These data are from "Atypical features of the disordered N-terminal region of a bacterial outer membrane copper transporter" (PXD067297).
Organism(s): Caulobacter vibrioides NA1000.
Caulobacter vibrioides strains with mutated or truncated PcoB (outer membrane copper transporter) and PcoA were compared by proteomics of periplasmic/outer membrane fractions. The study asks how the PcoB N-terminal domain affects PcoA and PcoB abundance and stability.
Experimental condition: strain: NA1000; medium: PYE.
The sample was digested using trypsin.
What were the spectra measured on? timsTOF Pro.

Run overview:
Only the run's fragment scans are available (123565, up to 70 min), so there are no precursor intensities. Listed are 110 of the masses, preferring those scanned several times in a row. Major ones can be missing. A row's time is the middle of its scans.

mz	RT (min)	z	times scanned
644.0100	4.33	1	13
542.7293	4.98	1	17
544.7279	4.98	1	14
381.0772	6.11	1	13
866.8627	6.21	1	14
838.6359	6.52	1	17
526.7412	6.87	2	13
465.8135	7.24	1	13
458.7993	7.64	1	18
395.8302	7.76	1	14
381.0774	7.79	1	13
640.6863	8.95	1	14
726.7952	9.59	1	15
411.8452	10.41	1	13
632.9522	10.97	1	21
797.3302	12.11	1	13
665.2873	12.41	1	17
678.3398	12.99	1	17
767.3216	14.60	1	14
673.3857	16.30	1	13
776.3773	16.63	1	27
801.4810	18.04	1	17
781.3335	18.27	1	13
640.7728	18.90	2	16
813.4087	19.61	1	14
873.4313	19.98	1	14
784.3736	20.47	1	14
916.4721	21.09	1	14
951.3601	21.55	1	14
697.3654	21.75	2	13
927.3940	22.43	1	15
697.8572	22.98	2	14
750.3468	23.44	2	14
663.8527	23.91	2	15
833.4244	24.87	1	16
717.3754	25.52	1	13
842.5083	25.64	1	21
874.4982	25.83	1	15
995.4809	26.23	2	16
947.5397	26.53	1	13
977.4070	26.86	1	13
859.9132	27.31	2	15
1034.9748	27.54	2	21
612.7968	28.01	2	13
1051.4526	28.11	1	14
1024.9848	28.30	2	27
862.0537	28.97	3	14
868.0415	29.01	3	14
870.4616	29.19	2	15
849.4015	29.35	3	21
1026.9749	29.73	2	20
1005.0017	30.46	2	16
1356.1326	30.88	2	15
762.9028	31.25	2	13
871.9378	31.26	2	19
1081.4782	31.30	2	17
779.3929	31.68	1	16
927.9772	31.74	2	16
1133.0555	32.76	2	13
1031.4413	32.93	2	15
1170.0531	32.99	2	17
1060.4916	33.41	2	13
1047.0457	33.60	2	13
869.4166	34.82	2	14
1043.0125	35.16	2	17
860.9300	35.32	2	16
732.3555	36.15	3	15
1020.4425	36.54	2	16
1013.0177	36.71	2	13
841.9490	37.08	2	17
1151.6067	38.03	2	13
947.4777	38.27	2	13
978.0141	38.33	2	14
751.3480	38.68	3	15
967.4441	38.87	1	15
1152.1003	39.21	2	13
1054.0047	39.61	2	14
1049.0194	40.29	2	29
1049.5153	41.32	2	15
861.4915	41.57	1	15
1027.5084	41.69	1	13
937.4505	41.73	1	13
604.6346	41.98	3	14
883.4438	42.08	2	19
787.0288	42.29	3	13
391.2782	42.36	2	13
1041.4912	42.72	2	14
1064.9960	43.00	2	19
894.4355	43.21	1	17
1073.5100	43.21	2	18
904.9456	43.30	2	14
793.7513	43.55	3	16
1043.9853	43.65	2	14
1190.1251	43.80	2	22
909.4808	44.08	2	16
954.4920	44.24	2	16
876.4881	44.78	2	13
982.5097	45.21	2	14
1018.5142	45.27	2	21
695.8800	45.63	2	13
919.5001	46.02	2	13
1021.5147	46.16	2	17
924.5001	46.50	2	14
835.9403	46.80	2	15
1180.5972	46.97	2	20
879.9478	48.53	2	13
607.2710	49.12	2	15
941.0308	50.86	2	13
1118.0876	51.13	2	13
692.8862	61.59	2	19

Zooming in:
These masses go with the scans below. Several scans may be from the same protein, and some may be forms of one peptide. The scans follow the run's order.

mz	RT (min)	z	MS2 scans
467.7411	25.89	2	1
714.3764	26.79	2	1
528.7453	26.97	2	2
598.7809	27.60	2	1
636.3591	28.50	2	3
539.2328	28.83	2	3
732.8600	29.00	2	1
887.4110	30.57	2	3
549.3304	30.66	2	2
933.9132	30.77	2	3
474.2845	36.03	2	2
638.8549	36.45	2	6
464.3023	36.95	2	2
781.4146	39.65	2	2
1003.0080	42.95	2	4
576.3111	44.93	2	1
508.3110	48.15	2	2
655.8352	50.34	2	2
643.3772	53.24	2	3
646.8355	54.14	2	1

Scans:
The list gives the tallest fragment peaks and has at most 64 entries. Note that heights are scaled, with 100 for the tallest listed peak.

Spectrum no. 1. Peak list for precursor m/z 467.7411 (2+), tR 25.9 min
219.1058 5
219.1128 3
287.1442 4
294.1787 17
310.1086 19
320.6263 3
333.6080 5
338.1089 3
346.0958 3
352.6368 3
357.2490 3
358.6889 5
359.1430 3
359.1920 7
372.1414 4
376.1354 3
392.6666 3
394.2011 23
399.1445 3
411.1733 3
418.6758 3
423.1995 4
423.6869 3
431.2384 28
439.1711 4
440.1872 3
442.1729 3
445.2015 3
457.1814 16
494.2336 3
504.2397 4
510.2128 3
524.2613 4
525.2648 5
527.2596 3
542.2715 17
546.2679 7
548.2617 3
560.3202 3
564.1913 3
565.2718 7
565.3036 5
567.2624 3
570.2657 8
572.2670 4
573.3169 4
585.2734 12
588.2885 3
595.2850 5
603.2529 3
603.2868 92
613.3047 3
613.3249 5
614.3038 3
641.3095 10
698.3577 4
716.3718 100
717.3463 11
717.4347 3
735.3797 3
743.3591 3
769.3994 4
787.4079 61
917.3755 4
Ions assigned: y(2) +FK (294.1787); y(3) +H (431.2384); y(4) +D (546.2679); y(5) +G (603.2868); y(6) +I (716.3718); y(6)^2+ (358.6889); y(7) +A (787.4079); y(7)^2+ (394.2011); b(2) +FA (219.1128); b(5) +IGD (504.2397); b(6) +H (641.3095); y(5)-H2O (585.2734); y(6)-H2O (698.3577); y(7)-H2O (769.3994); a(6) (613.3047); IGDH internal (423.1995); GDHF internal (457.1814)
Possible peptides:
#1 FAIGDHFK | near certain

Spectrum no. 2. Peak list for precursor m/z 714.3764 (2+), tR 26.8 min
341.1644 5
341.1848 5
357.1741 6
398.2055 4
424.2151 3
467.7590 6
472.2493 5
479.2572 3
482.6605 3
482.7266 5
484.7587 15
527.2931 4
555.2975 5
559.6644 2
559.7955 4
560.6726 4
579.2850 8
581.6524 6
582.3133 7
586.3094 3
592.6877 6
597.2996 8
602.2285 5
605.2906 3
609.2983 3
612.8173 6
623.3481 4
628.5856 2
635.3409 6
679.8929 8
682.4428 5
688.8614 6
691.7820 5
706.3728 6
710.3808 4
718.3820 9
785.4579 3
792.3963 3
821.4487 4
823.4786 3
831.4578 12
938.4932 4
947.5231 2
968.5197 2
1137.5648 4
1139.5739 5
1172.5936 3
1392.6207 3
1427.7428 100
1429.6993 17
Ions assigned: y(6) (605.2906); y(7) +L (718.3820); y(8) +I (831.4578); y(9) +H (968.5197); y(9)^2+ (484.7587); b(6) (597.2996); b(7) +I (710.3808); b(8) +L (823.4786); b(9) +D (938.4932); b(12)^2+ +QAS (612.8173); y(5)-H2O (472.2493); b(4)-H2O (341.1848); b(6)-H2O (579.2850); parent (1427.7428)
Possible peptides:
#1 SGLTTHILDQASGK | very likely

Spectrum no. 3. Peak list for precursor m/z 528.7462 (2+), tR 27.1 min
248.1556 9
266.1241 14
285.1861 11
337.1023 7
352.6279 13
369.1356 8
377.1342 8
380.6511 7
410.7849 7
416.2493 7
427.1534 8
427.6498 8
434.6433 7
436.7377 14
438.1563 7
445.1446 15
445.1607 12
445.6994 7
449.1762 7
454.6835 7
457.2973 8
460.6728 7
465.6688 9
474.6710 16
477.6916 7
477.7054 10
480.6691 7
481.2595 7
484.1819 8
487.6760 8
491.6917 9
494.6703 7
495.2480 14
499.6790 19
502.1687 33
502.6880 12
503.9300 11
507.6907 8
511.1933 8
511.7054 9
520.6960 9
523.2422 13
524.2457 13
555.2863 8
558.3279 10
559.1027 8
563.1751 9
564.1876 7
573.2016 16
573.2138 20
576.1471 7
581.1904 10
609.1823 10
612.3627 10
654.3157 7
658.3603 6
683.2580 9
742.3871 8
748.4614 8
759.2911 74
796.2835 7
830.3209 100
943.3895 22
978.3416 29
Ions assigned: y(3) +HC(+57.02)E (445.1446); y(4) +G (502.1687); y(5) +A (573.2138); y(6) +W (759.2911); y(7) +A (830.3209); AGH internal (266.1241)
Possible peptides:
#1 IIAWAGHC(+57.02)E | near certain

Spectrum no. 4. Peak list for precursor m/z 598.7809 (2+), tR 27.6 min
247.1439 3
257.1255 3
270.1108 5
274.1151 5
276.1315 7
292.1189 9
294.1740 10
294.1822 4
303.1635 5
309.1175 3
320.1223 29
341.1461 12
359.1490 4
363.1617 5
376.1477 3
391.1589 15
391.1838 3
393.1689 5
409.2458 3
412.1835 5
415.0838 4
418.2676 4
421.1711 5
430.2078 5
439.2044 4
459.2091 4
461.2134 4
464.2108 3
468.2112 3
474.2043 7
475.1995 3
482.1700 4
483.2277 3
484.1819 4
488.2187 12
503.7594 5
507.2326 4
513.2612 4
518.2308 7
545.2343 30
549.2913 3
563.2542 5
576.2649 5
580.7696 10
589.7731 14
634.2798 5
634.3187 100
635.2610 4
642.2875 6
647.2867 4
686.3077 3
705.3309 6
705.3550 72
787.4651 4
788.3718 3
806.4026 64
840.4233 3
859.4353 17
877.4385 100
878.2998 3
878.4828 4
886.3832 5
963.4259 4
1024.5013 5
Ions assigned: y(2) +FK (294.1822); y(5) +PQD (634.3187); y(6) +A (705.3550); y(7) +T (806.4026); y(8) +A (877.4385); y(9) +F (1024.5013); b(3) +DGF (320.1223); b(4) +A (391.1589); b(6) +TA (563.2542); b(8) +PQ (788.3718); y(8)-H2O (859.4353); y(9)-H2O^2+ (503.7594); b(5)-H2O (474.2043); b(6)-H2O (545.2343); b(7)-H2O (642.2875); parent-H2O^2+ (589.7731); GFA internal (276.1315); PQD internal (341.1461); APQD internal (412.1835)
Possible peptides:
#1 DGFATAPQDFK | near certain

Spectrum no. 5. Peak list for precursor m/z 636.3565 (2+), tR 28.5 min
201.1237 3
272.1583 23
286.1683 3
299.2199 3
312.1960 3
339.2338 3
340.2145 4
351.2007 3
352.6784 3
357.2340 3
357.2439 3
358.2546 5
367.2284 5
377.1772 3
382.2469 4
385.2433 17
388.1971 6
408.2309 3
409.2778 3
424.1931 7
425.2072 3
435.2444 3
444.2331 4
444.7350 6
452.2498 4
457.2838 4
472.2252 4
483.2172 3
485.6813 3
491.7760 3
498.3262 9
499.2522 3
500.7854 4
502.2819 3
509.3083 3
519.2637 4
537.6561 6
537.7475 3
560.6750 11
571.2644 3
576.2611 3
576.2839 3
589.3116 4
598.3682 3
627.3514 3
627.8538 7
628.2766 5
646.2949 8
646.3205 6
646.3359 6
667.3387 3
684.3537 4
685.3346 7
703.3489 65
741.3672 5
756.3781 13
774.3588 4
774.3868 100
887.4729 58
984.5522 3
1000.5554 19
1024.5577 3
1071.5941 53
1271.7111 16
Ions assigned: y(3) +FGK (351.2007); y(4) +T (452.2498); y(5) +H (589.3116); y(6) +G (646.3359); y(7) +G (703.3489); y(8) +A (774.3868); y(9) +I (887.4729); y(9)^2+ (444.2331); y(10) +L (1000.5554); y(10)^2+ (500.7854); y(11) +A (1071.5941); b(2) +TV (201.1237); b(3) +A (272.1583); b(4) +L (385.2433); b(5) +I (498.3262); y(7)-H2O (685.3346); y(8)-H2O (756.3781); y(10)-H2O^2+ (491.7760); b(4)-H2O (367.2284); parent-H2O^2+ (627.3514); parent-NH3^2+ (627.8538); parent (1271.7111)
Possible peptides:
#1 TVALIAGGHTFGK | near certain

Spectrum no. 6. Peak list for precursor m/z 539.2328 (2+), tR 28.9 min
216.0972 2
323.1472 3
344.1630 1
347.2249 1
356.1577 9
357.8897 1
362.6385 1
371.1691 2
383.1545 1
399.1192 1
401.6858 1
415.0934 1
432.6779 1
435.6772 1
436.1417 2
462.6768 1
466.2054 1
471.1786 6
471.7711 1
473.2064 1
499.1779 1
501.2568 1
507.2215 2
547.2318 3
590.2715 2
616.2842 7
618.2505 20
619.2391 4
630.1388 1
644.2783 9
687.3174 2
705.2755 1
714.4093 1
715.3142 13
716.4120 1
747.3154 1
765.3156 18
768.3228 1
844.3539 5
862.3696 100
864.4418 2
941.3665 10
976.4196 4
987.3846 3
Ions assigned: y(3) +HAE (356.1577); y(4) +D (471.1786); y(5) +F (618.2505); y(6) +F (765.3156); y(7) +P (862.3696); y(8) +N (976.4196); b(2) +TN (216.0972); y(6)-H2O (747.3154); y(7)-H2O (844.3539); b(6)-NH3 (705.2755); PFFD internal (507.2215); FFDH internal (547.2318); PFFDH internal (644.2783); PFFDHA internal (715.3142)
Possible peptides:
#1 TNPFFDHAE | near certain

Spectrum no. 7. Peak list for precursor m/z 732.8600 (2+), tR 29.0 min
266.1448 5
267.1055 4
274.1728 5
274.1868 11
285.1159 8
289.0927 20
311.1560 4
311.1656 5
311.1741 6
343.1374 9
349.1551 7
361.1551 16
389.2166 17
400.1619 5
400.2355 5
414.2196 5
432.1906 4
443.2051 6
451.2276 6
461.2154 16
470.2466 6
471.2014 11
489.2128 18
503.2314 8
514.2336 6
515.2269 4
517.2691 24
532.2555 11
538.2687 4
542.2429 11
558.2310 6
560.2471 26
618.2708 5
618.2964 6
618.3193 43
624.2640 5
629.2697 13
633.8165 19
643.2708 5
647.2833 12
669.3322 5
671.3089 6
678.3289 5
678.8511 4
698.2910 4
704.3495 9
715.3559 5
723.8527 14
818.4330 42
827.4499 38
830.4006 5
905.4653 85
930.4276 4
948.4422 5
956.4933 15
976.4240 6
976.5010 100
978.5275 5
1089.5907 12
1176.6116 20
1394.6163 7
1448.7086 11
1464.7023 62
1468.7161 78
Ions assigned: y(2) +VR (274.1868); y(3) +D (389.2166); y(5) +GA (517.2691); y(6) +T (618.3193); y(8) +SI (818.4330); y(9) +S (905.4653); y(10) +A (976.5010); y(11) +L (1089.5907); y(12) +S (1176.6116); b(3) +AGC(+57.02) (289.0927); b(5) +SL (489.2128); b(6) +A (560.2471); b(7) +S (647.2833); b(10) +SIT (948.4422); b(5)-H2O (471.2014); b(6)-H2O (542.2429); b(7)-H2O (629.2697); b(10)-H2O (930.4276); a(5) (461.2154); a(6) (532.2555); parent-H2O^2+ (723.8527); parent (1464.7023); C(+57.02)SL internal (361.1551); C(+57.02)SLA internal (432.1906)
Possible peptides:
#1 AGC(+57.02)SLASSITGADVR | near certain

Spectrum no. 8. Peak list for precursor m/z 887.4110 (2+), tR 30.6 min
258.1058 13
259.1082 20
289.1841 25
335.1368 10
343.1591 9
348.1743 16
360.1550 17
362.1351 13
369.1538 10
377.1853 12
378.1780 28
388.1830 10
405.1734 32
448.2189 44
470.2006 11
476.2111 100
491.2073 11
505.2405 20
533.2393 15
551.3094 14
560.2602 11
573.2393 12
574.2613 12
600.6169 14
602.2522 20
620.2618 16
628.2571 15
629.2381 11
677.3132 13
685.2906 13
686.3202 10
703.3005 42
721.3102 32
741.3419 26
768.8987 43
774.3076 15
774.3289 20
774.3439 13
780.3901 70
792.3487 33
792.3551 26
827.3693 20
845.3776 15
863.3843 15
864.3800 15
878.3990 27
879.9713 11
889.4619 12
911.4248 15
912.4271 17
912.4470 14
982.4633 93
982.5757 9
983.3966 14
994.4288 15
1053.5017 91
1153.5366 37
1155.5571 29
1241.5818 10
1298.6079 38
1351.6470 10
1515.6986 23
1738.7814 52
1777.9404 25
Ions assigned: y(3) +AAK (289.1841); y(5) +YV (551.3094); y(7) +ND (780.3901); y(8) +M (911.4248); y(9) +A (982.4633); y(10) +A (1053.5017); y(12) +ST (1241.5818); y(13) +G (1298.6079); b(3) +AAD (258.1058); b(4) +F (405.1734); b(5) +A (476.2111); b(6) +G (533.2393); b(7) +S (620.2618); b(8) +T (721.3102); b(9) +A (792.3551); b(10) +A (863.3843); b(11) +M (994.4288); y(14)-H2O (1351.6470); b(7)-H2O (602.2522); b(8)-H2O (703.3005); b(9)-H2O (774.3439); b(10)-H2O (845.3776); a(5) (448.2189); a(6) (505.2405); parent-H2O^2+ (878.3990); b(10) isotope (864.3800); y(8) isotope (912.4271)
Possible peptides:
#1 AADFAGSTAAMNDYVAAK | near certain

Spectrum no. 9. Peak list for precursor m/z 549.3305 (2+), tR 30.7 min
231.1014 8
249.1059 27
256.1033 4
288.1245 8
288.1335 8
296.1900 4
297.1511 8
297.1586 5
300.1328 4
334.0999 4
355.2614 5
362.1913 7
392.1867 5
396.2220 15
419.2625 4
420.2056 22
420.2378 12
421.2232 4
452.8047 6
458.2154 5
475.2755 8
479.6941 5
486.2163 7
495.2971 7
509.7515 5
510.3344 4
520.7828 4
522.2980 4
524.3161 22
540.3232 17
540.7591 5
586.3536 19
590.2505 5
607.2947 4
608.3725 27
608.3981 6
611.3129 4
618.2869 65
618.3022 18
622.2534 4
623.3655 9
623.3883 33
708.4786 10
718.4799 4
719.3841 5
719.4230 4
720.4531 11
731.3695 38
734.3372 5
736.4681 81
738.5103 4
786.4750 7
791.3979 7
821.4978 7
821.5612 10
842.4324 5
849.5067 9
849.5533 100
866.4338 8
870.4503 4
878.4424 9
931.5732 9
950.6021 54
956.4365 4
Ions assigned: y(2) +TE (249.1059); y(3) +I (362.1913); y(4) +L (475.2755); b(5) (524.3161); b(6) +V (623.3883); b(7) +L (736.4681); b(8) +I (849.5533); b(9) +T (950.6021); a(7) (708.4786); a(8) (821.5612); parent-H2O^2+ (540.3232); PAQV internal (396.2220); PAQVVL internal (608.3725)
Possible peptides:
#1 KPAQVVLITE | near certain

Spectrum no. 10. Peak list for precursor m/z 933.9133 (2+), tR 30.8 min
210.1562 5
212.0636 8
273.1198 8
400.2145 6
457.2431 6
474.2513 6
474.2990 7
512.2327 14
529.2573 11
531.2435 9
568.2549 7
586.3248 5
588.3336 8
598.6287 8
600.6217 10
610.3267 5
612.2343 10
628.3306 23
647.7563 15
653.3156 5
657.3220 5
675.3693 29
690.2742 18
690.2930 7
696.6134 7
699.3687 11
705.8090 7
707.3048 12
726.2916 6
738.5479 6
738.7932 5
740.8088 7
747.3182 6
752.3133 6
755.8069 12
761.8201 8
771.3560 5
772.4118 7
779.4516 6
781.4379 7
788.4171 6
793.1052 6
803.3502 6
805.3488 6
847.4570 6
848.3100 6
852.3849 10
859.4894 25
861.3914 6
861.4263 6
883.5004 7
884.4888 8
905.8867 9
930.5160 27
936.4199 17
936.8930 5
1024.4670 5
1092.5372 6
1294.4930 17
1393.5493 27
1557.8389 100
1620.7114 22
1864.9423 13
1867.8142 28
Ions assigned: y(4) (474.2513); b(6) (690.2742); b(12) (1294.4930); b(13) +V (1393.5493); b(15) +QV (1620.7114); b(5)-H2O (512.2327)
Possible peptides:
#1 AETDIC(+57.02)C(+57.02)TSANAVQVVE | likely

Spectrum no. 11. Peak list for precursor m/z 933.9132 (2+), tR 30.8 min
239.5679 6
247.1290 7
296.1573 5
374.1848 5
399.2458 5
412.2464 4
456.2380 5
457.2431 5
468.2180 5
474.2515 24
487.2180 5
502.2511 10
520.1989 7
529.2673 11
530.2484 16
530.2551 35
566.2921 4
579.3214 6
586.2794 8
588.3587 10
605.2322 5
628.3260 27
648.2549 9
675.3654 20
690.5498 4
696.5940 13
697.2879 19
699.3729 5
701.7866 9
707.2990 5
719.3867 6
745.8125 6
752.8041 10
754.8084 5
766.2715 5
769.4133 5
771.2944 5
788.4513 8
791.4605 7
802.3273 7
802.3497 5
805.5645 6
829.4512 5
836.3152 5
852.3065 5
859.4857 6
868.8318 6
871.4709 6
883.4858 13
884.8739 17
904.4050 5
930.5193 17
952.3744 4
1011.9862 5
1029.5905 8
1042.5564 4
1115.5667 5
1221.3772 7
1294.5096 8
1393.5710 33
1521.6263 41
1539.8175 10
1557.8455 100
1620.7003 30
Ions assigned: y(2) +VE (247.1290); y(4) +QV (474.2515); y(8) (829.4512); b(5) (530.2484); b(12) (1294.5096); b(13) +V (1393.5710); b(14) +Q (1521.6263); b(15) +V (1620.7003); y(4)-H2O (456.2380); a(5) (502.2511)
Possible peptides:
#1 AETDIC(+57.02)C(+57.02)TSANAVQVVE | likely

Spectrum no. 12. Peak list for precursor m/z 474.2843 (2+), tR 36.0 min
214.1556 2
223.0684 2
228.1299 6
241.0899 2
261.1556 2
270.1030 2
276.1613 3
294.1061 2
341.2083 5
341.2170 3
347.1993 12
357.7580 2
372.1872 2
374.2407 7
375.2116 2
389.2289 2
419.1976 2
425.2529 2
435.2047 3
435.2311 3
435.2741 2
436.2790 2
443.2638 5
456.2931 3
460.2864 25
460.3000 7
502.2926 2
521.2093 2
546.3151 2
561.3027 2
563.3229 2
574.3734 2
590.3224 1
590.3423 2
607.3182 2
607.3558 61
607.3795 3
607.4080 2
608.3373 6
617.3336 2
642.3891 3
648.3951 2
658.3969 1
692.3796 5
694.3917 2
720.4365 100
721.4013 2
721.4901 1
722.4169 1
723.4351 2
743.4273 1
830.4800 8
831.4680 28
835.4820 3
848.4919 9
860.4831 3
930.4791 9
Ions assigned: y(2) +TR (276.1613); y(3) +A (347.1993); y(4) +L (460.2864); y(5) +F (607.3558); y(6) +L (720.4365); y(7) +Q (848.4919); b(2) +VQ (228.1299); b(3) +L (341.2170); y(4)-NH3 (443.2638); y(5)-NH3 (590.3224); y(7)-H2O (830.4800); y(7)-NH3 (831.4680); LF internal (261.1556); LFL internal (374.2407)
Possible peptides:
#1 VQLFLATR | near certain

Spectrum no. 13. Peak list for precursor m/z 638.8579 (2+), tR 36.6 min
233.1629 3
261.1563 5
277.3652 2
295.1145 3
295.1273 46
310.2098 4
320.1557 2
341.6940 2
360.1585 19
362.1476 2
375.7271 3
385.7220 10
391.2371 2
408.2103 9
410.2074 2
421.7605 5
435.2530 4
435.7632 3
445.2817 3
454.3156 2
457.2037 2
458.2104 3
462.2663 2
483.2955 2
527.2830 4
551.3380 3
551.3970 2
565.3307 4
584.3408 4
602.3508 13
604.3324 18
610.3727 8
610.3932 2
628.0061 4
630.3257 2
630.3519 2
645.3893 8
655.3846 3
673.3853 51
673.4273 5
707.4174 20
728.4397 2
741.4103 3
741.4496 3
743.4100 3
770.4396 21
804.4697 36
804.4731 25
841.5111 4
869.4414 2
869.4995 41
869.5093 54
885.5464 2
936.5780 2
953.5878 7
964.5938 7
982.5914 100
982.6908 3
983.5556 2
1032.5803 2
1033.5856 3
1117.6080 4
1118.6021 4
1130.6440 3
Ions assigned: y(6) (610.3727); y(7) +P (707.4174); y(8) +P (804.4731); y(10) +DL (1032.5803); b(3) +MID (360.1585); parent-NH3^2+ (630.3519); y(10) isotope (1033.5856)
Possible peptides:
#1 MIDLPPPAVPAR | very likely

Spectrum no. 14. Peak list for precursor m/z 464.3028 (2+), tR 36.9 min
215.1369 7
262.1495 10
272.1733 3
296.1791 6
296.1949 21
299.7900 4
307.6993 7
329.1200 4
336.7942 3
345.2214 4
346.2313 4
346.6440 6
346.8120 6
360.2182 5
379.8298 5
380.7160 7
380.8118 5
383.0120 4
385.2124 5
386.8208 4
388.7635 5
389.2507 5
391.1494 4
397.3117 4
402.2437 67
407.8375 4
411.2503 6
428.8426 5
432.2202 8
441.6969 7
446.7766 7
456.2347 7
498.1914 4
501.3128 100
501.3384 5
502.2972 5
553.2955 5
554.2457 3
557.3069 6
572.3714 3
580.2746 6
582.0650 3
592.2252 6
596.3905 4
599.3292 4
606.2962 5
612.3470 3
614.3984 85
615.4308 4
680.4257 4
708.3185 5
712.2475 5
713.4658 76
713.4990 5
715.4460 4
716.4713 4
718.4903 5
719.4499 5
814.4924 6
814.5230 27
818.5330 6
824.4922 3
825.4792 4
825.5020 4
Ions assigned: y(3) +GLR (345.2214); y(4) +G (402.2437); y(5) +V (501.3128); y(6) +L (614.3984); y(6)^2+ (307.6993); y(7) +V (713.4658); y(8) +T (814.5230); b(2) +LT (215.1369); y(4)-NH3 (385.2124); b(3)-H2O (296.1949)
Possible peptides:
#1 LTVLVGGLR | near certain

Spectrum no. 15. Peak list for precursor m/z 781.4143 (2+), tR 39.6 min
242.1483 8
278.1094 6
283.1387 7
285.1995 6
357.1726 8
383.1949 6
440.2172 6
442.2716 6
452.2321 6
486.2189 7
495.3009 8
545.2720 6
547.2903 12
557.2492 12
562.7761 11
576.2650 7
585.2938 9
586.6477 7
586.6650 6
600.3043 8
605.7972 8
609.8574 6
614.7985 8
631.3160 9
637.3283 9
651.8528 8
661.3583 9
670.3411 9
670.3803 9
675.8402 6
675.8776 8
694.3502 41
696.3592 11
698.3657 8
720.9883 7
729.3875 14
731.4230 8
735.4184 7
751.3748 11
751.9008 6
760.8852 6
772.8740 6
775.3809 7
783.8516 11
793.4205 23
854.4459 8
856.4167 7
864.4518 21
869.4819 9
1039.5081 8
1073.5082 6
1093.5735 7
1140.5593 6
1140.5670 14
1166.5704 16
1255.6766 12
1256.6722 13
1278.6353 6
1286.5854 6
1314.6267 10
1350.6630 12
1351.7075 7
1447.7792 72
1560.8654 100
Ions assigned: y(5) (637.3283); y(6) +G (694.3502); y(7) +V (793.4205); y(8) +A (864.4518); y(12) (1278.6353); b(6) (585.2938); b(7) +L (698.3657); y(12)-NH3^2+ (631.3160); a(7) (670.3803)
Possible peptides:
#1 LVAGEDLAVGGYRLE | very likely

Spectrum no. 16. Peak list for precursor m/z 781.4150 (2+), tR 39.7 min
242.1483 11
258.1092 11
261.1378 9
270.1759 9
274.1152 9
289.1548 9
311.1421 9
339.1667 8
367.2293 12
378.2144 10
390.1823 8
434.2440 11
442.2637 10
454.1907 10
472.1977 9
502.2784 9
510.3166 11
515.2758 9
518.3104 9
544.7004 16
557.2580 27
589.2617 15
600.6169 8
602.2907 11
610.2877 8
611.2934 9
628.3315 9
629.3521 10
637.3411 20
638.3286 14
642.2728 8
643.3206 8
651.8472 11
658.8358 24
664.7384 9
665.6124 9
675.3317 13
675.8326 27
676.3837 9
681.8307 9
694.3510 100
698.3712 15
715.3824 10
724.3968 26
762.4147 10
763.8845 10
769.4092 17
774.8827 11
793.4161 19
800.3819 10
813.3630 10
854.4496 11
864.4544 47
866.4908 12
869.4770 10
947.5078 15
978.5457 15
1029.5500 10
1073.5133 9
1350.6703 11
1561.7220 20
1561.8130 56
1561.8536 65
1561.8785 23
The same precursor as scan 15 and at about the same time. Shared peaks include that scan's b(7), y(6), y(7) and y(8).
Ions assigned: y(6) (694.3510); y(7) +V (793.4161); y(8) +A (864.4544); y(13)^2+ (675.3317); b(7) (698.3712); b(8) +A (769.4092); parent (1561.8130); AGE internal (258.1092)
Possible peptides:
#1 LVAGEDLAVGGYRLE | very likely

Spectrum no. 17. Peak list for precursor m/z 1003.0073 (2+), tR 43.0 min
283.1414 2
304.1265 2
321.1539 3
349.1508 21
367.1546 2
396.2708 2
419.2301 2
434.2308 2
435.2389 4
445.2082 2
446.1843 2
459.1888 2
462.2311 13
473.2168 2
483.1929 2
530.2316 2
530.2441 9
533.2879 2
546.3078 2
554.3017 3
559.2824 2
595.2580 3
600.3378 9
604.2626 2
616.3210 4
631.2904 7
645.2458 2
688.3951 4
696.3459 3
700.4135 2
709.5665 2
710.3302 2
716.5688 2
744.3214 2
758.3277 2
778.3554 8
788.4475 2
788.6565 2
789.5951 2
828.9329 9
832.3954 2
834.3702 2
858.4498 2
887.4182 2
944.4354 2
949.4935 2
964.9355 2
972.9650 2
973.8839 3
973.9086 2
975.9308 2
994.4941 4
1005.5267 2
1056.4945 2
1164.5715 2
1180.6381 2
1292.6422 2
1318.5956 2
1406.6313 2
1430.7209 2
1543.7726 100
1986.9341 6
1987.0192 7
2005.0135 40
Ions assigned: y(5) (600.3378); y(8) +YVS (949.4935); y(11) +DDI (1292.6422); y(14) +PGP (1543.7726); y(15)^2+ +L (828.9329); b(3) +ANY (349.1508); b(4) +L (462.2311); b(5) +P (559.2824); b(6) +G (616.3210); b(10) (1056.4945); b(4)-NH3 (445.2082); b(7)-NH3 (696.3459); a(3) (321.1539); parent-NH3^2+ (994.4941); PDDIY internal (604.2626)
Possible peptides:
#1 ANYLPGPDDIYVSPSQIR | likely

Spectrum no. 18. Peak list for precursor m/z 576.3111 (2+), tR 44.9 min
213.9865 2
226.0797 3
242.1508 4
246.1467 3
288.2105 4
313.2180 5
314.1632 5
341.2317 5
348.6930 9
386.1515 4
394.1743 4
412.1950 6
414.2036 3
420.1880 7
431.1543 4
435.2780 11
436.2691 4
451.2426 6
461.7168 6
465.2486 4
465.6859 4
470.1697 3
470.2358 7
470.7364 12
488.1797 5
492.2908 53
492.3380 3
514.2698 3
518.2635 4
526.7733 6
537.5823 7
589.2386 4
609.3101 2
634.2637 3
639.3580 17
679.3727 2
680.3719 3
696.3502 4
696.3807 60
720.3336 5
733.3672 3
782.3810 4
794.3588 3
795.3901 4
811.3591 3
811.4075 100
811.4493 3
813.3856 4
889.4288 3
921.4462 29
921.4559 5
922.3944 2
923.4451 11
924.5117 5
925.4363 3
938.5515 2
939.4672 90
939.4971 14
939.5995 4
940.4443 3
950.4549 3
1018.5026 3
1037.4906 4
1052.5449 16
Ions assigned: y(4) (492.2908); y(5) +F (639.3580); y(6) +G (696.3807); y(6)^2+ (348.6930); y(7) +D (811.4075); y(8) +Q (939.4672); y(8)^2+ (470.2358); y(9) +L (1052.5449); y(9)^2+ (526.7733); y(8)-H2O (921.4559); y(9)-NH3^2+ (518.2635); a(3) (313.2180); LQ internal (242.1508); FGFL internal (465.2486)
Possible peptides:
#1 VLQDGFGFLR | near certain

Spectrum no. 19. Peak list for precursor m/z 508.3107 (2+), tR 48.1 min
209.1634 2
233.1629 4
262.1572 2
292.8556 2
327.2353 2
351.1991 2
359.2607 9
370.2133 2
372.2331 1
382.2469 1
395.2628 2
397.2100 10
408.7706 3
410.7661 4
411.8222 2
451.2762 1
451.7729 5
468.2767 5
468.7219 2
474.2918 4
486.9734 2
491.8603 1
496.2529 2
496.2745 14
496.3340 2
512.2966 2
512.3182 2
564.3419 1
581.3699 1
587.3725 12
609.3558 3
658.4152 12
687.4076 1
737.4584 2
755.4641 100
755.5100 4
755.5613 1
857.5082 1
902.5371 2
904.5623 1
Ions assigned: y(3) +VLK (359.2607); y(4) +D (474.2918); y(5) +I (587.3725); y(6) +A (658.4152); y(7) +P (755.4641); y(8) +F (902.5371); y(8)^2+ (451.7729); y(7)-H2O (737.4584); a(2) (233.1629); PAID internal (397.2100); PAIDV internal (496.2745); PAIDVL internal (609.3558)
Possible peptides:
#1 IFPAIDVLK | near certain

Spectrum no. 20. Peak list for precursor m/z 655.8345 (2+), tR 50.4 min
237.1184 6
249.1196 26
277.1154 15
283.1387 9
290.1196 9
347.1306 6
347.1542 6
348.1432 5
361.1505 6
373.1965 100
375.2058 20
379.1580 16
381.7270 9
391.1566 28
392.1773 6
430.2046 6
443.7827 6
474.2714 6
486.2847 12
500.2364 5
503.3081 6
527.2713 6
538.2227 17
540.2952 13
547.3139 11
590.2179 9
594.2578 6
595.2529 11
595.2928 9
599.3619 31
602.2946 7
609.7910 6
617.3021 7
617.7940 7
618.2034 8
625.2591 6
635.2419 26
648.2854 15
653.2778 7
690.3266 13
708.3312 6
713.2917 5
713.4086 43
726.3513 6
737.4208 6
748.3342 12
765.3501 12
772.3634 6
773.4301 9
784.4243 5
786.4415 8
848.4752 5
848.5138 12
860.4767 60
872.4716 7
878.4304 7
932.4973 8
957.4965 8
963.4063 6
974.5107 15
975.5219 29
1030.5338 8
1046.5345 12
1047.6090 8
Ions assigned: nothing assigned
Possible peptides: unassigned

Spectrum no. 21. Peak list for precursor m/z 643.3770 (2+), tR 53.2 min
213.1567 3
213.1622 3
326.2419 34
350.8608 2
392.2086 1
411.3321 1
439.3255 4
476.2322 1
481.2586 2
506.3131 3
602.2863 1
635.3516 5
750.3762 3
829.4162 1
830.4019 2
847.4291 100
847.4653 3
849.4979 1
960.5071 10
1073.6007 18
Ions assigned: y(4) (506.3131); y(5) +E (635.3516); y(6) +D (750.3762); y(7) +P (847.4291); y(8) +I (960.5071); y(9) +L (1073.6007); b(2) +VI (213.1622); b(3) +L (326.2419); b(4) +I (439.3255); y(7)-H2O (829.4162); y(7)-NH3 (830.4019); a(4) (411.3321)
Possible peptides:
#1 VILIPDEFLAR | near certain

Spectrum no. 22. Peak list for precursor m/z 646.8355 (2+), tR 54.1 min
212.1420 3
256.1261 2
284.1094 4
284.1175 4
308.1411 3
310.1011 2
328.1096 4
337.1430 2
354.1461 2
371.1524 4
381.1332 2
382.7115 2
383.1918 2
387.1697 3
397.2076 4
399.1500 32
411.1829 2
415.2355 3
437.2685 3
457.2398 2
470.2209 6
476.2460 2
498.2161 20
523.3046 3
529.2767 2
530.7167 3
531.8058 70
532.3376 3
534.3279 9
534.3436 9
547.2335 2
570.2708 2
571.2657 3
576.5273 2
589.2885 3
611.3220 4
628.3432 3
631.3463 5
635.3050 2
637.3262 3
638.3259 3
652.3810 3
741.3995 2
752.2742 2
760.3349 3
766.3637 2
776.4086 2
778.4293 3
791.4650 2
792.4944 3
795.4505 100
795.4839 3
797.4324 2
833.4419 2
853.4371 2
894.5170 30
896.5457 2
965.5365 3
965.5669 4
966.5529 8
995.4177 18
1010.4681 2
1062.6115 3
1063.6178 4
Ions assigned: y(4) (534.3436); y(6) +FN (795.4505); y(7) +V (894.5170); y(8) +A (965.5669); y(9) +P (1062.6115); y(9)^2+ (531.8058); b(3) +DDP (328.1096); b(4) +A (399.1500); b(5) +V (498.2161); y(5)-NH3 (631.3463); y(6)-NH3 (778.4293); y(9)-NH3^2+ (523.3046); b(3)-H2O (310.1011); b(4)-H2O (381.1332); a(4) (371.1524); a(5) (470.2209); parent-NH3^2+ (638.3259); DPAV internal (383.1918); PAVF internal (415.2355); PAVFN internal (529.2767); PAVFNV internal (628.3432); y(9) isotope (1063.6178)
Possible peptides:
#1 DDPAVFNVLFR | near certain

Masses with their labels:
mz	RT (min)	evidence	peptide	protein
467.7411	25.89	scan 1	FAIGDHFK	CC_2620
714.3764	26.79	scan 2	SGLTTHILDQASGK	CC_2620
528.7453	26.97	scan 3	IIAWAGHC(+57.02)E	nadA
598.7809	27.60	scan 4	DGFATAPQDFK	nadA
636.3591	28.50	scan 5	TVALIAGGHTFGK	katG
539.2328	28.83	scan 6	TNPFFDHAE	bcerS
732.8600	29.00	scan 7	AGC(+57.02)SLASSITGADVR	nadA
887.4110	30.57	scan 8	AADFAGSTAAMNDYVAAK	nadA
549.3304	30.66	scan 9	KPAQVVLITE	nadA
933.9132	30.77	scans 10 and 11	AETDIC(+57.02)C(+57.02)TSANAVQVVE (uncertain)	nadA, if the peptide is right
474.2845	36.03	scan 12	VQLFLATR	bcerS
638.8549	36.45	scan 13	MIDLPPPAVPAR	nadA
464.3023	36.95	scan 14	LTVLVGGLR	katG
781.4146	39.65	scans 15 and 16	LVAGEDLAVGGYRLE	CC_2620
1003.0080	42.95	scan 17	ANYLPGPDDIYVSPSQIR (uncertain)	rho, if the peptide is right
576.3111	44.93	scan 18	VLQDGFGFLR	rho
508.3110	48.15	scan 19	IFPAIDVLK	rho
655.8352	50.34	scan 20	unknown	-
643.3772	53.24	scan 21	VILIPDEFLAR	nadA
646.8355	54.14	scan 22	DDPAVFNVLFR	bcerS

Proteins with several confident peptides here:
- Scans 1, 2, 15 and 16: 3 peptides of 5-hydroxyisourate hydrolase (CC_2620, Q9A545). These scans cover residues 2-15 and 48-70 of its 115 residues.
- Scans 3, 4, 7, 8, 9, 13 and 21: 7 peptides of Quinolinate synthase (nadA, B8H2F3). These scans cover residues 3-13, 125-139, 189-199, 209-217, 252-279 and 341-352 of its 367 residues. Scans 10 and 11 may belong here too.
- Scans 5 and 14: 2 peptides of Catalase-peroxidase (katG, O31066). These scans cover residues 250-262 and 611-619 of its 727 residues.
- Scans 6, 12 and 22: 3 peptides of Bacterial ceramide synthase (bcerS, A0A0H3C8X0). These scans cover residues 54-70 and 105-115 of its 384 residues.
- Scans 18 and 19: 2 peptides of Transcription termination factor Rho (rho, A0A0H3CG88). These scans cover residues 116-125 and 413-421 of its 477 residues. Scan 17 may belong here too.